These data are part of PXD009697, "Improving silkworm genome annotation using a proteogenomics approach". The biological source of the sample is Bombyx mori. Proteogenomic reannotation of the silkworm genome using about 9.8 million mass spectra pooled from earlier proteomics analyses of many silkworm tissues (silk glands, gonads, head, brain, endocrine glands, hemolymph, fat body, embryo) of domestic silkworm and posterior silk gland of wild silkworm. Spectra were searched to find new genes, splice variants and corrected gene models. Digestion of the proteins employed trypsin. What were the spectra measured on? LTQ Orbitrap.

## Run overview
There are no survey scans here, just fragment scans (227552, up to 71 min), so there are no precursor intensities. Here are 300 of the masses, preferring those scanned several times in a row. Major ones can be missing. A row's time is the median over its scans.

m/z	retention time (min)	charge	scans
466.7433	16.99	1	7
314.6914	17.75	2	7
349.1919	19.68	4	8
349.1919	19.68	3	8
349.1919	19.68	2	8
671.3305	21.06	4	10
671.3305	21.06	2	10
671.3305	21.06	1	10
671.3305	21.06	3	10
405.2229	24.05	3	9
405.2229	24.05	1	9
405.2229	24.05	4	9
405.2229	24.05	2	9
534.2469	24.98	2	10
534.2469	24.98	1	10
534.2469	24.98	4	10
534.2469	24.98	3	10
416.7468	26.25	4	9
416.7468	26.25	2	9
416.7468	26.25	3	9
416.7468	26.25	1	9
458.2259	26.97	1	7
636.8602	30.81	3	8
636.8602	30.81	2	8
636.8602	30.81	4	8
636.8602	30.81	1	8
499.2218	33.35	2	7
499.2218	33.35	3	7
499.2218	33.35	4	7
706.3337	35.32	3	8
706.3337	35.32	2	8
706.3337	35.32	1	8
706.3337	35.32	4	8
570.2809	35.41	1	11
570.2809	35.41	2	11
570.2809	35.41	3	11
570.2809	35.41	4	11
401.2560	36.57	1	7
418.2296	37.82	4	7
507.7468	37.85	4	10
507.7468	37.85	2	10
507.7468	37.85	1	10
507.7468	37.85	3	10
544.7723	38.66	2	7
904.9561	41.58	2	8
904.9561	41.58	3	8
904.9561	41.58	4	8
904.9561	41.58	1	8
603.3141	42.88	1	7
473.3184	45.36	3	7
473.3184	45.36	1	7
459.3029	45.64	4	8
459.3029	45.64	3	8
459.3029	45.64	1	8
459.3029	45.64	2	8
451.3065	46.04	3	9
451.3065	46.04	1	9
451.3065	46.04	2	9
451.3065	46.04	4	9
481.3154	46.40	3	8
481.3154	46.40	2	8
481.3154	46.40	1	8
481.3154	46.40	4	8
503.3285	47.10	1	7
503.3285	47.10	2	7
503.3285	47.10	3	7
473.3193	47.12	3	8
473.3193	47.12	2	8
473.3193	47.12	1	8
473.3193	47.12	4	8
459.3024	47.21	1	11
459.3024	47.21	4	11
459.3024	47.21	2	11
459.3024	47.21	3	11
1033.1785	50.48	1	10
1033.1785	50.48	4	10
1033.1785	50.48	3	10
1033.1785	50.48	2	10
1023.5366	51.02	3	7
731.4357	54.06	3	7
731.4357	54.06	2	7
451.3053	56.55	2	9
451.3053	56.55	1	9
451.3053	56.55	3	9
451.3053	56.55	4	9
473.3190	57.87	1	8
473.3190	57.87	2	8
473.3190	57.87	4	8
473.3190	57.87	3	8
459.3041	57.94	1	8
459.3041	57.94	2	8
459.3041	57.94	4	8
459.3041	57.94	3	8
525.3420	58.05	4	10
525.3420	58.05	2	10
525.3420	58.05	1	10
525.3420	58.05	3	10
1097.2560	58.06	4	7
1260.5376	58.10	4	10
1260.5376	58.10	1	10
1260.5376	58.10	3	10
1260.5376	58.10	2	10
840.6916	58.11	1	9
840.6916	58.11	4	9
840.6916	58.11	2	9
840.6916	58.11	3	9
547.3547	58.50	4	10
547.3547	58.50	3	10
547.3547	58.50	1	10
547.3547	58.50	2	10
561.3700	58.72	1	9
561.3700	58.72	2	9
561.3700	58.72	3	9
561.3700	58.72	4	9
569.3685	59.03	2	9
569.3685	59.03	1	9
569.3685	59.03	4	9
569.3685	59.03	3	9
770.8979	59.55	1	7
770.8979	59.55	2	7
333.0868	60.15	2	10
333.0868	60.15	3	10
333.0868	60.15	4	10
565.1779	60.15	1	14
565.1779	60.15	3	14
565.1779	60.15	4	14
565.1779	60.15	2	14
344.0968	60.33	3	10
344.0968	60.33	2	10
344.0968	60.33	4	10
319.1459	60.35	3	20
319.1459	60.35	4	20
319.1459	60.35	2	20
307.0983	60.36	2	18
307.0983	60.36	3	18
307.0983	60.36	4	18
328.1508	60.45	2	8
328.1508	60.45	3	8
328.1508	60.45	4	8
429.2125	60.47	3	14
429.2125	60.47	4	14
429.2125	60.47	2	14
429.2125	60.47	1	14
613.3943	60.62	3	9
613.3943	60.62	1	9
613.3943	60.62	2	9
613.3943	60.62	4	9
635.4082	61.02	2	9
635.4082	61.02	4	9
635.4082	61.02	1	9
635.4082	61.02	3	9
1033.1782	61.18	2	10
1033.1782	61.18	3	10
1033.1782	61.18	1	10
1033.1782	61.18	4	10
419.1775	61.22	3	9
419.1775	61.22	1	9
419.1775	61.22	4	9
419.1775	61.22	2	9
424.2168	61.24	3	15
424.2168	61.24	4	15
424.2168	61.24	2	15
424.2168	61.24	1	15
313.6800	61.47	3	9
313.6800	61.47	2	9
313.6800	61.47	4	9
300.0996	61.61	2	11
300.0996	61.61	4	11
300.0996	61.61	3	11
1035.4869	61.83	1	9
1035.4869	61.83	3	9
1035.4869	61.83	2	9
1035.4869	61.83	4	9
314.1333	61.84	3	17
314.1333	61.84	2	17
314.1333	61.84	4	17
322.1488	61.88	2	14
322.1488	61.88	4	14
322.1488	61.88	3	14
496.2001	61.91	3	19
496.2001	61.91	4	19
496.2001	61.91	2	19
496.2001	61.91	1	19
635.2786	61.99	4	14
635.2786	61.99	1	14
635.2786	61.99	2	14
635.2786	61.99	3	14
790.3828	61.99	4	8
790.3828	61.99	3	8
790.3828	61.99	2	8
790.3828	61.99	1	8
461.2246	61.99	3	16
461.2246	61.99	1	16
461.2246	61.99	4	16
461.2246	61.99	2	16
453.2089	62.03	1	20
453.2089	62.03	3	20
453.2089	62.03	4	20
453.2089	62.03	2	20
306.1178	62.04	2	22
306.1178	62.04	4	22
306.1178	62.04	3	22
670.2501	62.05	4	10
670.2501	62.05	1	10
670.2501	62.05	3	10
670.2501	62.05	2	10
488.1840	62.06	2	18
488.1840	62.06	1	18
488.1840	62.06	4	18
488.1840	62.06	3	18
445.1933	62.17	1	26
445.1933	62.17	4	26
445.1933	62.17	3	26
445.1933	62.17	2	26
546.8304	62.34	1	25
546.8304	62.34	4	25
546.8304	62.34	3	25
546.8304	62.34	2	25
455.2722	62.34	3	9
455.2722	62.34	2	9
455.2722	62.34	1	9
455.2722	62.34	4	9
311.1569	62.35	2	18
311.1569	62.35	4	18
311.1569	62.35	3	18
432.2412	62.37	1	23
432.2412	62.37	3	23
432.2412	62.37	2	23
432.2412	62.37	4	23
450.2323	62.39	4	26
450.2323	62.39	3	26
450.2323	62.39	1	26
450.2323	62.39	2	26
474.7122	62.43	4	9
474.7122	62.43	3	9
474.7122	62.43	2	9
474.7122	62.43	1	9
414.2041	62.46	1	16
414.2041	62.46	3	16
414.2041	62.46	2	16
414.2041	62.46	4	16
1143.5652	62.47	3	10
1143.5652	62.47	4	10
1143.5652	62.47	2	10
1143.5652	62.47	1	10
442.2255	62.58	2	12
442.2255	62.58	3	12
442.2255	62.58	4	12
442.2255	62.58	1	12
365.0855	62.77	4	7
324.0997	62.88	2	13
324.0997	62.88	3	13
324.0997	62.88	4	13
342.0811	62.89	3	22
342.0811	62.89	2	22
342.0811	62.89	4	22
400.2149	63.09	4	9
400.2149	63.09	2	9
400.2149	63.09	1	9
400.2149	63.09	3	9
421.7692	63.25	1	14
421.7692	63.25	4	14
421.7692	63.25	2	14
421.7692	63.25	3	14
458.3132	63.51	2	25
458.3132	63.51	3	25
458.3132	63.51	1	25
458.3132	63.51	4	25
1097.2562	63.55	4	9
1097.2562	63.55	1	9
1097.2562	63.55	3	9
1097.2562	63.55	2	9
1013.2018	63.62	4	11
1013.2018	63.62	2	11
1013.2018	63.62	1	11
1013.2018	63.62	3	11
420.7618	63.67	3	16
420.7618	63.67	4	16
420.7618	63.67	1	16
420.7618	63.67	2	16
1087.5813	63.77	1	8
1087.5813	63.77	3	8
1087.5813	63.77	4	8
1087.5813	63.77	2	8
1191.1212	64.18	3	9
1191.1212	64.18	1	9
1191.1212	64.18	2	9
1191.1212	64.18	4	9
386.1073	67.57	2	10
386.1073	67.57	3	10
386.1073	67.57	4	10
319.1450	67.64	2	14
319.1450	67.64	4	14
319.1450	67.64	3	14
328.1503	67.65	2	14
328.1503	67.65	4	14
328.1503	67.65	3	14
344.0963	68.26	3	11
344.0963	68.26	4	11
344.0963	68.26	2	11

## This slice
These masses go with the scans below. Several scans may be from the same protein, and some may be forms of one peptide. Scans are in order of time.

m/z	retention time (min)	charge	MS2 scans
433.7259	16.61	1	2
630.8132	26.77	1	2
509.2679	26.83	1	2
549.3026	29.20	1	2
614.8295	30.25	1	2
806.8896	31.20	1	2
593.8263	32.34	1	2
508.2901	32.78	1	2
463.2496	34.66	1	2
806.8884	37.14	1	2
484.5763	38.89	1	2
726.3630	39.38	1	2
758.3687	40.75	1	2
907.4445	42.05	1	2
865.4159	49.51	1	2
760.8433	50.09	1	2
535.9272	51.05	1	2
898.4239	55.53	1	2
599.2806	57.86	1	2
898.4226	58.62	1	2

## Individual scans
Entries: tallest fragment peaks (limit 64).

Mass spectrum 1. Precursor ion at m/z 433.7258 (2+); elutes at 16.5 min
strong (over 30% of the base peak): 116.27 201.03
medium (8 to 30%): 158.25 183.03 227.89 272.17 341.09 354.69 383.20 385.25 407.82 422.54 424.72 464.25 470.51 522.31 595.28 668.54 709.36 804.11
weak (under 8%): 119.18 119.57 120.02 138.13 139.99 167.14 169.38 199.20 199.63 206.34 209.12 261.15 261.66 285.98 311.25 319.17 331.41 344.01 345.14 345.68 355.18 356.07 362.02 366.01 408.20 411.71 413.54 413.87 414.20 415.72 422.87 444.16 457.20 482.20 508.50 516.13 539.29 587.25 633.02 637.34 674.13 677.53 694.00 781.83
Possible identities:
1) TGADHLPR, probability 99%
Source protein: Vitellogenin domain-containing protein (101743290, A0A8R2M810)
Interpreted peaks: y2 272.17, y3 385.25, y4 522.31, y4 2+ 261.66, y5 637.34, y5 2+ 319.17, y6 2+ 354.69, y7 2+ 383.20, b4 345.14, b5 482.20, b6 595.28, precursor-H2O 2+ 424.72

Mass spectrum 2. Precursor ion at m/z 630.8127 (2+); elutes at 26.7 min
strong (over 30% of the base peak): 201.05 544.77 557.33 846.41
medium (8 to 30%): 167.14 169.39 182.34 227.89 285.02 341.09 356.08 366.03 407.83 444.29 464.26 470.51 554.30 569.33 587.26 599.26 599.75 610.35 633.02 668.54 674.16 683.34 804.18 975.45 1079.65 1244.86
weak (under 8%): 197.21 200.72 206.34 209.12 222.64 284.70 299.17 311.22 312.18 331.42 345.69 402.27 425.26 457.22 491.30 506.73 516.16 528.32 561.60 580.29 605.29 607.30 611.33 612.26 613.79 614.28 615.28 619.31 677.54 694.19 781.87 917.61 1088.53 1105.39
Possible identities:
1) TALQ[Deamidated]YEELHR, probability 99%
Source protein: Vitellogenin domain-containing protein (101743290, A0A8R2M810)
Interpreted peaks: y2 312.18, y3 425.26, y4 554.30, y5 683.34, y6 846.41, y7 975.45, y8 1088.53, y8 2+ 544.77, y9 2+ 580.29

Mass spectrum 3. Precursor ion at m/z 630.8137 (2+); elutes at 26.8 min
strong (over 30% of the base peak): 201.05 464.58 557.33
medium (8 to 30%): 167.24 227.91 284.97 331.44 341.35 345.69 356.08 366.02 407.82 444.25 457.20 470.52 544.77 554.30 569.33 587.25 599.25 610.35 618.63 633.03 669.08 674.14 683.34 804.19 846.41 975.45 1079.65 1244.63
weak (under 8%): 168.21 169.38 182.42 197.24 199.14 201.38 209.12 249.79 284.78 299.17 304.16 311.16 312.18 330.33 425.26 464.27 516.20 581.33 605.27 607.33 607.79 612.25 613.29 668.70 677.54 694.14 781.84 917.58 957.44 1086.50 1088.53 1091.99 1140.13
The same precursor as scan 2 and at about the same time. Shared peaks include scan 2's y2, y3, y4, y5, y6, y7, y8 and y8 2+.
Possible identities:
1) TALQ[Deamidated]YEELHR, probability 99%
Source protein: Vitellogenin domain-containing protein (101743290, A0A8R2M810)
Interpreted peaks: y2 312.18, y3 425.26, y4 554.30, y5 683.34, y6 846.41, y7 975.45, y8 1088.53, y8 2+ 544.77, b9 1086.50, y7-H2O 957.44

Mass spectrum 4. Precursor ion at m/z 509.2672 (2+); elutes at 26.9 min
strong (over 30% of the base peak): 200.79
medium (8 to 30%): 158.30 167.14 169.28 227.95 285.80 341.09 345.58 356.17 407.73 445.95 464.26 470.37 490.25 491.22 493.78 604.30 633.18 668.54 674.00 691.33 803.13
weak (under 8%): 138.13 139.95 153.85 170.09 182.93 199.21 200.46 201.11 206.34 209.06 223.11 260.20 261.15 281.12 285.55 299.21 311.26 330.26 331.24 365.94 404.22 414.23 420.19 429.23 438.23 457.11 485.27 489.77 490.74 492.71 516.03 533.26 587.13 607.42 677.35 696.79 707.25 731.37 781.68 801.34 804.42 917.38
Possible identities:
1) AAALSAETGAR, probability 90%
Source protein: K Homology domain-containing protein (A0A8R2QUL6)
Interpreted peaks: y4 404.22, y5 533.26, y6 604.30, y7 691.33, y8 804.42, y9 2+ 438.23, b5 414.23, b6 485.27, y9-H2O 2+ 429.23

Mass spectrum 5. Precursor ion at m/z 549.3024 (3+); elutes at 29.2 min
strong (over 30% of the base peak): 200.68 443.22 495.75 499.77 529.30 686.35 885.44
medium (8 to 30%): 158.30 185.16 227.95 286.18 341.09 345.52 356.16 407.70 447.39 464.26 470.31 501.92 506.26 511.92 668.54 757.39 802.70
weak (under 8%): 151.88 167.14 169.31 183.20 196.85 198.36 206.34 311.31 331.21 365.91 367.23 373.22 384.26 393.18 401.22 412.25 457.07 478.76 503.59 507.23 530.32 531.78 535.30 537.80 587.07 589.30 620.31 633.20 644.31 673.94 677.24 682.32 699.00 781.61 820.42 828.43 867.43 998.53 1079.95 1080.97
Possible identities: unidentified

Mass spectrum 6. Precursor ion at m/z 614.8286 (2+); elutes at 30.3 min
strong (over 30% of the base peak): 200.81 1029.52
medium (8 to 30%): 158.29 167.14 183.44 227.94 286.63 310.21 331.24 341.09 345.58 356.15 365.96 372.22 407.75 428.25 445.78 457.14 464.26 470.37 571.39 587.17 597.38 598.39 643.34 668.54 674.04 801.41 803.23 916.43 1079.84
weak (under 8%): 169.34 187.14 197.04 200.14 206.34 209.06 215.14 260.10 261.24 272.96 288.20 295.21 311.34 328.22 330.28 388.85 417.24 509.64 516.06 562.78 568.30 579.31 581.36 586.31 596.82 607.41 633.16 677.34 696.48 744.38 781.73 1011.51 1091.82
Possible identities:
1) AKLDGTPELER, probability 99%
Source protein: Isocitrate dehydrogenase [NADP] (100101164, Q1HQ47)
Interpreted peaks: y3 417.24, y5 643.34, y6 744.38, y7 801.41, y8 916.43, y9 1029.52, y10 2+ 579.31, b2 200.14, b4 428.25, b6 586.31, y9-H2O 1011.51, b3-H2O 295.21, b6-H2O 568.30

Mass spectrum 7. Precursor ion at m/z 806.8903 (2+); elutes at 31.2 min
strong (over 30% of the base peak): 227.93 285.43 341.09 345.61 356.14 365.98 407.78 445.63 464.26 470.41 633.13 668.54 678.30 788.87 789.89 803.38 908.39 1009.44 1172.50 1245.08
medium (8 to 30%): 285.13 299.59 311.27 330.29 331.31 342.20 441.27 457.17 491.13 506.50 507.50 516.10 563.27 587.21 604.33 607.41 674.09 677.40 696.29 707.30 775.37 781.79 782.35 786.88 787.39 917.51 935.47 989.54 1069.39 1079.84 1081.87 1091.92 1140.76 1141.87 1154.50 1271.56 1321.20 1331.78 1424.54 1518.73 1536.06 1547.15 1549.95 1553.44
Possible identities:
1) VELVYTTQ[Deamidated]DGTTER, probability 90%
Source protein: Isocitrate dehydrogenase [NADP] (100101164, Q1HQ47)
Interpreted peaks: y5 563.27, y6 678.30, y8 908.39, y9 1009.44, y10 1172.50, y11 1271.56, b3 342.20, b4 441.27, b5 604.33, b8 935.47, y10-H2O 1154.50

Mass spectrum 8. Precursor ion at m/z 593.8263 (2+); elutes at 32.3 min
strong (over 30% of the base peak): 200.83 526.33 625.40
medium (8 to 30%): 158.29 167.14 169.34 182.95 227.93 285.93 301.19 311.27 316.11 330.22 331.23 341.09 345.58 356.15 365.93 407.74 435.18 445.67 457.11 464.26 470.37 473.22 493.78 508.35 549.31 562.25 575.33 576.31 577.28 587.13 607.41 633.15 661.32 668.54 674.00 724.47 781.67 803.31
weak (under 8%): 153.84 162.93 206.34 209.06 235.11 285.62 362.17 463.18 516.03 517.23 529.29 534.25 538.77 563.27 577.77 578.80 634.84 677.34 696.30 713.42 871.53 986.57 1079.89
Possible identities:
1) AQ[Deamidated]DFVVPKPGK, probability 99%
Source protein: Isocitrate dehydrogenase [NADP] (100101164, Q1HQ47)
Interpreted peaks: y3 301.19, y5 526.33, y6 625.40, y7 724.47, y8 871.53, y9 986.57, y9 2+ 493.78, b3 316.11, b4 463.18, b6 661.32, a4 435.18, internal DFV 362.17

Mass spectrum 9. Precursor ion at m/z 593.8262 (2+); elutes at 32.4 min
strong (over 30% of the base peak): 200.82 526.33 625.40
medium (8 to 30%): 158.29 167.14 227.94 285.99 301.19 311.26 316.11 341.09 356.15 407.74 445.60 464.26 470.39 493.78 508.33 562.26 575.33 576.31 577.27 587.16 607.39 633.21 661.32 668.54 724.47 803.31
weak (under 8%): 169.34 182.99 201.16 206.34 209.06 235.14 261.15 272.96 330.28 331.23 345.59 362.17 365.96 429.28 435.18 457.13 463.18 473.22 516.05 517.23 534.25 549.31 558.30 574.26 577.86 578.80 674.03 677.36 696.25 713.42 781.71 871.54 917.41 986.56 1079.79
Same precursor as scan 8 and at about the same time. Recurring here: that scan's b6, y3, y5, y6, y7, y8, y9 and y9 2+.
Possible identities:
1) AQ[Deamidated]DFVVPKPGK, probability 99%
Source protein: Isocitrate dehydrogenase [NADP] (100101164, Q1HQ47)
Interpreted peaks: y3 301.19, y4 429.28, y5 526.33, y6 625.40, y7 724.47, y8 871.54, y9 986.56, y9 2+ 493.78, b3 316.11, b4 463.18, b6 661.32, a4 435.18, internal DFV 362.17

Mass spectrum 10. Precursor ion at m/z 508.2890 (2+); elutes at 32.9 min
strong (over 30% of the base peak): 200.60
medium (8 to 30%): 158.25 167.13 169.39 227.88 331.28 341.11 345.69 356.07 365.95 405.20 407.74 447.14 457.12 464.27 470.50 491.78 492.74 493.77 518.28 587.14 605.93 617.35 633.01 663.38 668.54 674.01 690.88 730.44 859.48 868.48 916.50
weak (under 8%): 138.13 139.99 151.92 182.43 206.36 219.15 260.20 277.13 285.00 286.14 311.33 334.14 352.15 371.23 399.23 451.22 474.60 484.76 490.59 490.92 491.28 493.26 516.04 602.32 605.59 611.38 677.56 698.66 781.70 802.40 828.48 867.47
Possible identities:
1) VGEIVLEQ[Deamidated]K, probability 98%
Source protein: Vitellogenin domain-containing protein (101743290, A0A8R2M810)
Interpreted peaks: y3 405.20, y4 518.28, y5 617.35, y6 730.44, y7 859.48, y8 916.50, b3 286.14, b4 399.23, b6 611.38, a4 371.23

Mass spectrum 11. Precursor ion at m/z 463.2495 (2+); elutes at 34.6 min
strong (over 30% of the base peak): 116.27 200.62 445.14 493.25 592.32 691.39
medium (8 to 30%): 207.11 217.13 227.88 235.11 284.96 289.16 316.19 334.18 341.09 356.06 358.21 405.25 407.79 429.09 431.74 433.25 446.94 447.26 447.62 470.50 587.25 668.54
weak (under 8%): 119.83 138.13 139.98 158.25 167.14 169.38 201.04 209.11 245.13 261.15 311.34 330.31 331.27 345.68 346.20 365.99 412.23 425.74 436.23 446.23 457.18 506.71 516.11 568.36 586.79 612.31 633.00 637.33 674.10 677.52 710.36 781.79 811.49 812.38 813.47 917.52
Possible identities:
1) YAVVGFGGR, probability 98%
Source protein: Vitellogenin domain-containing protein (101743290, A0A8R2M810)
Interpreted peaks: y4 436.23, y5 493.25, y6 592.32, y7 691.39, y7 2+ 346.20, b2 235.11, b3 334.18, b4 433.25, b6 637.33, a2 207.11, a4 405.25

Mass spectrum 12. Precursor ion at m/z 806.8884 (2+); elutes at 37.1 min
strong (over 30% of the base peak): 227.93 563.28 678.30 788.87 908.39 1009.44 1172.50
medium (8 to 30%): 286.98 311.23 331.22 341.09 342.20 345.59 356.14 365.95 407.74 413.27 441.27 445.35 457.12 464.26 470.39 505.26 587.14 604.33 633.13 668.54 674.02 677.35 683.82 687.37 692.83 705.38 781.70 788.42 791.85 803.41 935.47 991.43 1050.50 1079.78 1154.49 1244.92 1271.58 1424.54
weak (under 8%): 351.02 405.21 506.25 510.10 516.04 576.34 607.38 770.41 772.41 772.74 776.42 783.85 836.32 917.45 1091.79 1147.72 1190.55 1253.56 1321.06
Same precursor as scan 7, but 6 min later. The peaks in common include scan 7's b5, b8, y5, y6, y8, y9, y10 and y11.
Possible identities:
1) VELVYTTQ[Deamidated]DGTTER, probability 98%
Source protein: Isocitrate dehydrogenase [NADP] (100101164, Q1HQ47)
Interpreted peaks: y3 405.21, y4 506.25, y5 563.28, y6 678.30, y8 908.39, y9 1009.44, y10 1172.50, y11 1271.58, y12 2+ 692.83, b3 342.20, b4 441.27, b5 604.33, b6 705.38, b8 935.47, b9 1050.50, y9-H2O 991.43, y10-H2O 1154.49, y11-H2O 1253.56, y12-H2O 2+ 683.82, b6-H2O 687.37, b7-H2O 788.42, b11-H2O 1190.55, a4 413.27, a5 576.34, internal ELVY 505.26

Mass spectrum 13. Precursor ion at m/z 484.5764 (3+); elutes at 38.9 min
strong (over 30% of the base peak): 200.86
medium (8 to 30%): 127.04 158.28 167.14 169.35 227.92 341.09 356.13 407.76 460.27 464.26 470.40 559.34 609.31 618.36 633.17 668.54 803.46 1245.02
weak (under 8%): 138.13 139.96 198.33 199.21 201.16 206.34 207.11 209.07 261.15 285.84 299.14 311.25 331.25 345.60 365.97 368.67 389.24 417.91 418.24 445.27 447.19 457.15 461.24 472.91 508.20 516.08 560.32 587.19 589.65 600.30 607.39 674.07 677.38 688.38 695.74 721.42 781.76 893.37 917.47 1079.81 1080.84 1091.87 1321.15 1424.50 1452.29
Possible identities:
1) SFAHSSFQ[Deamidated]VALQ[Deamidated]K, probability 80%
Source protein: Isocitrate dehydrogenase [NADP] (100101164, Q1HQ47), if the peptide is right
Interpreted peaks: y3 389.24, y4 460.27, y5 559.34, y6 688.38, y11 2+ 609.31, b8 893.37, b8 2+ 447.19, y11-H2O 2+ 600.30, a2 207.11

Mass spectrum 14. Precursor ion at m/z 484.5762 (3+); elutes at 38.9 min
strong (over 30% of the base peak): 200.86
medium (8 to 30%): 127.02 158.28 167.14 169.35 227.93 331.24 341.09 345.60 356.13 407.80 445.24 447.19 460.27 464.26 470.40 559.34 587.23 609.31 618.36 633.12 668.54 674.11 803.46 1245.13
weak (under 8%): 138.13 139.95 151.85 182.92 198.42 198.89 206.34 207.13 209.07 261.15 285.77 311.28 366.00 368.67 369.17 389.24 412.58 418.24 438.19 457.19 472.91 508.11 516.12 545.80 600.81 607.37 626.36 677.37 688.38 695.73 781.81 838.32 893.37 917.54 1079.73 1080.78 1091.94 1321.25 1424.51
Possible identities:
1) SFAHSSFQ[Deamidated]VALQ[Deamidated]K, probability 65%
Source protein: Isocitrate dehydrogenase [NADP] (100101164, Q1HQ47), if the peptide is right
Interpreted peaks: y3 389.24, y4 460.27, y5 559.34, y6 688.38, y11 2+ 609.31, b8 893.37, b8 2+ 447.19, b8-H2O 2+ 438.19

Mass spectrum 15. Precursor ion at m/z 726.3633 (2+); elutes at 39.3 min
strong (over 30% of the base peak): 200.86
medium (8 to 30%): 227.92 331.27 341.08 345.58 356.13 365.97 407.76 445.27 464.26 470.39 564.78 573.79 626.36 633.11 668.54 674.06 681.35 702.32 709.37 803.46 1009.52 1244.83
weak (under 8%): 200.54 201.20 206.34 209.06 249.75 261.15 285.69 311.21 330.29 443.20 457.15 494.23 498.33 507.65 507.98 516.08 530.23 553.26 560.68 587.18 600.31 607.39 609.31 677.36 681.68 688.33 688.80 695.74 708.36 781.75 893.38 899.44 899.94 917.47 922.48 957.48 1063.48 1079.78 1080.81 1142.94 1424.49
Possible identities:
1) SFAHSSFQ[Deamidated]VALQ[Deamidated]K, probability 75%
Source protein: Isocitrate dehydrogenase [NADP] (100101164, Q1HQ47), if the peptide is right
Interpreted peaks: y8 922.48, y9 1009.52, y10 2+ 573.79, y11 2+ 609.31, b4 443.20, b5 530.23, b8 893.38, b10 1063.48, y10-H2O 2+ 564.78, y11-H2O 2+ 600.31

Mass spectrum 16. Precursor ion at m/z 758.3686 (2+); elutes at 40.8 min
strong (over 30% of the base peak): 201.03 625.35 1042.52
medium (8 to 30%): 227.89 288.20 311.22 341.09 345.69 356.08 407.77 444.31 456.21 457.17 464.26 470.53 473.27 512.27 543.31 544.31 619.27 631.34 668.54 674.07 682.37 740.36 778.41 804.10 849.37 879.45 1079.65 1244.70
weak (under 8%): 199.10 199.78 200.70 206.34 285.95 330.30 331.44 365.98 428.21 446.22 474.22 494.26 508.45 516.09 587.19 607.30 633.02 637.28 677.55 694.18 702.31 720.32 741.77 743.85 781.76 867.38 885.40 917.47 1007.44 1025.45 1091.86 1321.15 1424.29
Possible identities:
1) ESSGIYTFSAPTAGK, probability 90%
Source protein: GOLD domain-containing protein (101737070, A0A8R1WLI1)
Interpreted peaks: y5 473.27, y6 544.31, y7 631.34, y8 778.41, y9 879.45, y10 1042.52, b5 474.22, b6 637.28, b8 885.40, b5-H2O 456.21, b6-H2O 619.27, b7-H2O 720.32, b8-H2O 867.38, b10-H2O 1025.45, a5 446.22

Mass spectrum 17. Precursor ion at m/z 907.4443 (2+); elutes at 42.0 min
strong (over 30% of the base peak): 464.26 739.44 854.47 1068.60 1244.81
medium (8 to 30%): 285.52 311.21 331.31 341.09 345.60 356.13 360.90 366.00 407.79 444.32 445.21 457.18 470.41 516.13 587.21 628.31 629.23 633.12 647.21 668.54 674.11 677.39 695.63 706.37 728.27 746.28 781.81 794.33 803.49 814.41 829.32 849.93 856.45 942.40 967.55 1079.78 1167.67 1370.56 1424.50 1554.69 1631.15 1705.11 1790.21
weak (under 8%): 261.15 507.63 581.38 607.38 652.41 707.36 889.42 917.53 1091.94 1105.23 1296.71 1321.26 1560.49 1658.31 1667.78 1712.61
Possible identities:
1) DATDDQ[Deamidated]VTIDSAHAILK, probability 99%
Source protein: Isocitrate dehydrogenase [NADP] (100101164, Q1HQ47)
Interpreted peaks: y4 444.32, y5 581.38, y6 652.41, y7 739.44, y8 854.47, y9 967.55, y10 1068.60, y11 1167.67, y12 1296.71, y13 2+ 706.37, y15 2+ 814.41, y16 2+ 849.93, b6 647.21, b7 746.28, b13 1370.56, b15 1554.69, b16 1667.78, b7-H2O 728.27, b8-H2O 829.32, b9-H2O 942.40

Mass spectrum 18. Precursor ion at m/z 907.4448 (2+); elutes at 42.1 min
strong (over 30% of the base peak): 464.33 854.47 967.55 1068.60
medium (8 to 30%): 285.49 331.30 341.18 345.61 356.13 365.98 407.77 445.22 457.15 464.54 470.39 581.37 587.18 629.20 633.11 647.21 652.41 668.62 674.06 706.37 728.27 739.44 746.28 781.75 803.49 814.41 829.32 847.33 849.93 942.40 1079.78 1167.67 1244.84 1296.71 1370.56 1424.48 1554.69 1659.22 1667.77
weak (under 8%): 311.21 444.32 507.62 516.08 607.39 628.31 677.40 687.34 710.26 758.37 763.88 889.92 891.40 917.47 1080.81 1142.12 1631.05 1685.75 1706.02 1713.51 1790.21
Same precursor as scan 17 and at about the same time. The peaks in common include that scan's y8, y9, y10, y11, y12, y13 2+, y15 2+ and y16 2+.
Possible identities:
1) DATDDQ[Deamidated]VTIDSAHAILK, probability 99%
Source protein: Isocitrate dehydrogenase [NADP] (100101164, Q1HQ47)
Interpreted peaks: y4 444.32, y5 581.37, y6 652.41, y7 739.44, y8 854.47, y9 967.55, y10 1068.60, y11 1167.67, y12 1296.71, y13 2+ 706.37, y14 2+ 763.88, y15 2+ 814.41, y16 2+ 849.93, b6 647.21, b7 746.28, b8 847.33, b13 1370.56, b15 1554.69, b16 1667.77, b6-H2O 629.20, b7-H2O 728.27, b8-H2O 829.32, b9-H2O 942.40

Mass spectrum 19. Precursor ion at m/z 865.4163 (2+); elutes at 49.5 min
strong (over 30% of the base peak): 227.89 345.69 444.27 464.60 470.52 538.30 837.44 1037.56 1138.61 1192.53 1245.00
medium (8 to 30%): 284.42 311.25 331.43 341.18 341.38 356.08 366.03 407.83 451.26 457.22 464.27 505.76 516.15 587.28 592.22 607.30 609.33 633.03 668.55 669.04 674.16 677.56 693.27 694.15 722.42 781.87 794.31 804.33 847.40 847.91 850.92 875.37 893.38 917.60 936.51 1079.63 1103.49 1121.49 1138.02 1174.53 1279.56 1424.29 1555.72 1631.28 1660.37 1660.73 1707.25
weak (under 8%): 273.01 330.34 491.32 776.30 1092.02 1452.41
Possible identities:
1) DFDDVTTVDLASYIR, probability 99%
Source protein: Vitellogenin domain-containing protein (101743290, A0A8R2M810)
Interpreted peaks: y3 451.26, y4 538.30, y5 609.33, y6 722.42, y7 837.44, y8 936.51, y9 1037.56, y10 1138.61, b5 592.22, b6 693.27, b7 794.31, b8 893.38, b10 1121.49, b11 1192.53, b12 1279.56, b14 1555.72, b7-H2O 776.30, b8-H2O 875.37, b10-H2O 1103.49, b11-H2O 1174.53

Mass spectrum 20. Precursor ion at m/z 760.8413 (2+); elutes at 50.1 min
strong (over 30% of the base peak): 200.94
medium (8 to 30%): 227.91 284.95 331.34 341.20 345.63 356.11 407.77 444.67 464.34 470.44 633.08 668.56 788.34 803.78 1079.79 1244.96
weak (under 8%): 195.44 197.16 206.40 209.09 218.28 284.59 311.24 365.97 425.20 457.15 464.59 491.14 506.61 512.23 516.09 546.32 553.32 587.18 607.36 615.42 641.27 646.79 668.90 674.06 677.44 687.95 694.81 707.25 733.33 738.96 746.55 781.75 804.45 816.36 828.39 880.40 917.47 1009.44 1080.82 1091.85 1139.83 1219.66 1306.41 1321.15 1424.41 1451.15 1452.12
Possible identities: not identified

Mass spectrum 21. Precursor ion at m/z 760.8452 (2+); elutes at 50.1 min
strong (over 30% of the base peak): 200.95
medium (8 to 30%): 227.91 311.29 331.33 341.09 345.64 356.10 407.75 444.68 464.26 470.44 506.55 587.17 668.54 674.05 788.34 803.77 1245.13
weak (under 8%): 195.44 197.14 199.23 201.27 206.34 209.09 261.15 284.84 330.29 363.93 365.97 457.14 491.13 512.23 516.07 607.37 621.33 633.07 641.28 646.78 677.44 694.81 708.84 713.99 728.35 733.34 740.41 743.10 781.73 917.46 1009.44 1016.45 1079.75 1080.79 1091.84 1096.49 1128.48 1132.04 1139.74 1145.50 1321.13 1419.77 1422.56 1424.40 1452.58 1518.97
Possible identities:
1) DIFEEVFQ[Deamidated]SDYK, probability 65%
Source protein: Isocitrate dehydrogenase [NADP] (100101164, Q1HQ47), if the peptide is right
Interpreted peaks: y4 512.23, y5 641.28, y6 788.34, y8 1016.45, y9 1145.50, y10 2+ 646.78, b6 733.34, b8 1009.44, b9 1096.49, y9-NH3 1128.48, y11-NH3 2+ 694.81

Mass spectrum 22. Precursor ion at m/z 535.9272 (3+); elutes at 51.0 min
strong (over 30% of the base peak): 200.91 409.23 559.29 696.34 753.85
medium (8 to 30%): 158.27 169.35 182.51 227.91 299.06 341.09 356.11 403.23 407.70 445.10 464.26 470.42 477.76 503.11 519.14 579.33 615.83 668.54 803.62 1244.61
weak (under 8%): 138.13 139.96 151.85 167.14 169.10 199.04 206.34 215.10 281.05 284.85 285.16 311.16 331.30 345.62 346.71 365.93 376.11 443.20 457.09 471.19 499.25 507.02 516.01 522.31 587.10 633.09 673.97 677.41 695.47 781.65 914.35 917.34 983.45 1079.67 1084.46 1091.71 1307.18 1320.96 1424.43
Possible identities:
1) VDC[+58.0055]LYFDLGLPHR, probability 90%
Source protein: Isocitrate dehydrogenase [NADP] (100101164, Q1HQ47)
Interpreted peaks: y3 409.23, y4 522.31, y5 579.33, y6 2+ 346.71, y8 2+ 477.76, y9 2+ 559.29, y10 2+ 615.83, y11 2+ 696.34, y12 2+ 753.85, b2 215.10, b3 376.11, b7 914.35, b9 1084.46, b4-H2O 471.19

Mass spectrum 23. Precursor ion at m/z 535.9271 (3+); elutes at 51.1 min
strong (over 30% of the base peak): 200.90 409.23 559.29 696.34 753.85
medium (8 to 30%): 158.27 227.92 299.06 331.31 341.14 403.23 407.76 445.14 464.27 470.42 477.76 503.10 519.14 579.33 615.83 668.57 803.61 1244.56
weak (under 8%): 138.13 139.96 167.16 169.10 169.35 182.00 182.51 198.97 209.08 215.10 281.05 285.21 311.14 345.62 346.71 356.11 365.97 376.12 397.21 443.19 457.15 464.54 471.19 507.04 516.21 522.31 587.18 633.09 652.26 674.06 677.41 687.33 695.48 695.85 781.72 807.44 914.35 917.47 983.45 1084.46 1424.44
The same precursor as scan 22 and at about the same time. Recurring here: scan 22's y4, y5, y6 2+, y8 2+, y9 2+, y10 2+, y11 2+ and y12 2+.
Possible identities:
1) VDC[+58.0055]LYFDLGLPHR, probability 90%
Source protein: Isocitrate dehydrogenase [NADP] (100101164, Q1HQ47)
Interpreted peaks: y3 409.23, y4 522.31, y5 579.33, y6 2+ 346.71, y7 807.44, y8 2+ 477.76, y9 2+ 559.29, y10 2+ 615.83, y11 2+ 696.34, y12 2+ 753.85, b2 215.10, b3 376.12, b5 652.26, b7 914.35, b9 1084.46, y11-H2O 2+ 687.33, b4-H2O 471.19

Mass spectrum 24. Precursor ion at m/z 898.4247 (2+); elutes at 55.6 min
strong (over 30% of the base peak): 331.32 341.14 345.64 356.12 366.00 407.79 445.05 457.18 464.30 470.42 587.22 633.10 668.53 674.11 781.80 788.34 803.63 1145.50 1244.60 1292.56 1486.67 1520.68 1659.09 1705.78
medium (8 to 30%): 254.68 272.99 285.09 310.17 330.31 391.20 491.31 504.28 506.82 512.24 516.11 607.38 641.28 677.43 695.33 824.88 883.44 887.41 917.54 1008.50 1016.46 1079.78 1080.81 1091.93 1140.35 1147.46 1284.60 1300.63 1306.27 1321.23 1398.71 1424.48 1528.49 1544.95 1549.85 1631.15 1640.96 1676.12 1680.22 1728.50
Possible identities:
1) FKDIFEEVFQ[Deamidated]SDYK, probability 99%
Source protein: Isocitrate dehydrogenase [NADP] (100101164, Q1HQ47)
Interpreted peaks: y2 310.17, y4 512.24, y5 641.28, y6 788.34, y7 887.41, y8 1016.46, y9 1145.50, y10 1292.56, y12 1520.68, y13 2+ 824.88, b3 391.20, b4 504.28, b8 1008.50, b10 1284.60, b12 1486.67

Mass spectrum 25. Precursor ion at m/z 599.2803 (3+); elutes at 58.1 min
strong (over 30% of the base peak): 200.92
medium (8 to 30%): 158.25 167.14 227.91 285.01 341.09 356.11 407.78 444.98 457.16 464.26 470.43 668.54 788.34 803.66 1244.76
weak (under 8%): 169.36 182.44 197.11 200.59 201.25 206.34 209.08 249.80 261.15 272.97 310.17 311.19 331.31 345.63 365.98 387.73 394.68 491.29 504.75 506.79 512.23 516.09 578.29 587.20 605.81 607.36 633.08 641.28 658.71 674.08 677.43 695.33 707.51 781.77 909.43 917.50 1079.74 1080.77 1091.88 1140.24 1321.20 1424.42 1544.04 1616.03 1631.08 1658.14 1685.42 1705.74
Possible identities:
1) FKDIFEEVFQ[Deamidated]SDYK, probability 50%
Source protein: Isocitrate dehydrogenase [NADP] (100101164, Q1HQ47), if the peptide is right
Interpreted peaks: y2 310.17, y4 512.23, y5 641.28, y6 788.34, y6 2+ 394.68, b7 909.43, b8 2+ 504.75, b9 2+ 578.29

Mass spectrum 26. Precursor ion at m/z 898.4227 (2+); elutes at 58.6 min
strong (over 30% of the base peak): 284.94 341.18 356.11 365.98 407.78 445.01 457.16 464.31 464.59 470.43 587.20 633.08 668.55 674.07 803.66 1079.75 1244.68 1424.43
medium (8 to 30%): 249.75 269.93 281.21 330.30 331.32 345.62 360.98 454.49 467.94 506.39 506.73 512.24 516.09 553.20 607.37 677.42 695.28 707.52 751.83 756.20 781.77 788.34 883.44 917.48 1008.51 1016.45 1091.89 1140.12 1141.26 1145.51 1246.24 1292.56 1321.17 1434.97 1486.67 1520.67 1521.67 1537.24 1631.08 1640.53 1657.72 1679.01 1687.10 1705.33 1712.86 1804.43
Same precursor as scan 24, but 3 min later. Recurring here: scan 24's b8, b12, y4, y6, y8, y9, y10 and y12.
Possible identities:
1) FKDIFEEVFQ[Deamidated]SDYK, probability 75%
Source protein: Isocitrate dehydrogenase [NADP] (100101164, Q1HQ47), if the peptide is right
Interpreted peaks: y4 512.24, y6 788.34, y8 1016.45, y9 1145.51, y10 1292.56, y12 1520.67, b8 1008.51, b12 1486.67, y12-H2O 2+ 751.83, y12 M+1 1521.67

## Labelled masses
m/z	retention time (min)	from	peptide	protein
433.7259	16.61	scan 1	TGADHLPR	Vitellogenin domain-containing protein (A0A8R2M810)
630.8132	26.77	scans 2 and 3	TALQ[Deamidated]YEELHR	Vitellogenin domain-containing protein (A0A8R2M810)
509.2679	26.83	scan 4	AAALSAETGAR	K Homology domain-containing protein (A0A8R2QUL6)
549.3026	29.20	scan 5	no label	-
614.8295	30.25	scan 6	AKLDGTPELER	Isocitrate dehydrogenase [NADP] (Q1HQ47)
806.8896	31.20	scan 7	VELVYTTQ[Deamidated]DGTTER	Isocitrate dehydrogenase [NADP] (Q1HQ47)
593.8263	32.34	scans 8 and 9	AQ[Deamidated]DFVVPKPGK	Isocitrate dehydrogenase [NADP] (Q1HQ47)
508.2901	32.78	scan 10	VGEIVLEQ[Deamidated]K	Vitellogenin domain-containing protein (A0A8R2M810)
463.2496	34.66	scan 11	YAVVGFGGR	Vitellogenin domain-containing protein (A0A8R2M810)
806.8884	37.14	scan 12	VELVYTTQ[Deamidated]DGTTER	Isocitrate dehydrogenase [NADP] (Q1HQ47)
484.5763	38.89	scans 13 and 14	SFAHSSFQ[Deamidated]VALQ[Deamidated]K (uncertain)	Isocitrate dehydrogenase [NADP] (Q1HQ47), if the peptide is right
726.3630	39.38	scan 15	SFAHSSFQ[Deamidated]VALQ[Deamidated]K (uncertain)	Isocitrate dehydrogenase [NADP] (Q1HQ47), if the peptide is right
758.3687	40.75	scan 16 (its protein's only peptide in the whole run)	ESSGIYTFSAPTAGK	GOLD domain-containing protein (A0A8R1WLI1) (rests on one peptide)
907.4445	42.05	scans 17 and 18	DATDDQ[Deamidated]VTIDSAHAILK	Isocitrate dehydrogenase [NADP] (Q1HQ47)
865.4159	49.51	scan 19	DFDDVTTVDLASYIR	Vitellogenin domain-containing protein (A0A8R2M810)
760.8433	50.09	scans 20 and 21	DIFEEVFQ[Deamidated]SDYK (uncertain)	Isocitrate dehydrogenase [NADP] (Q1HQ47), if the peptide is right
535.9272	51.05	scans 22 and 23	VDC[+58.0055]LYFDLGLPHR	Isocitrate dehydrogenase [NADP] (Q1HQ47)
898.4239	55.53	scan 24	FKDIFEEVFQ[Deamidated]SDYK	Isocitrate dehydrogenase [NADP] (Q1HQ47)
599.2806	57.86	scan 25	FKDIFEEVFQ[Deamidated]SDYK (only a guess)	Isocitrate dehydrogenase [NADP] (Q1HQ47), if the peptide is right
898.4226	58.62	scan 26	FKDIFEEVFQ[Deamidated]SDYK (uncertain)	Isocitrate dehydrogenase [NADP] (Q1HQ47), if the peptide is right

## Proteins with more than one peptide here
- Scans 1, 2, 3, 10, 11 and 19: 5 peptides of Vitellogenin domain-containing protein (101743290, A0A8R2M810). These scans cover residues 2445-2452, 3128-3142, 3519-3528, 3540-3548 and 3914-3922 of its 4169 residues.
- Scans 6, 7, 8, 9, 12, 17, 18, 22, 23 and 24: 6 peptides of Isocitrate dehydrogenase [NADP] (100101164, Q1HQ47). These scans cover residues 62-91, 166-190, 246-259 and 367-377 of its 435 residues. Scans 13, 14, 15, 21, 25 and 26 may belong here too.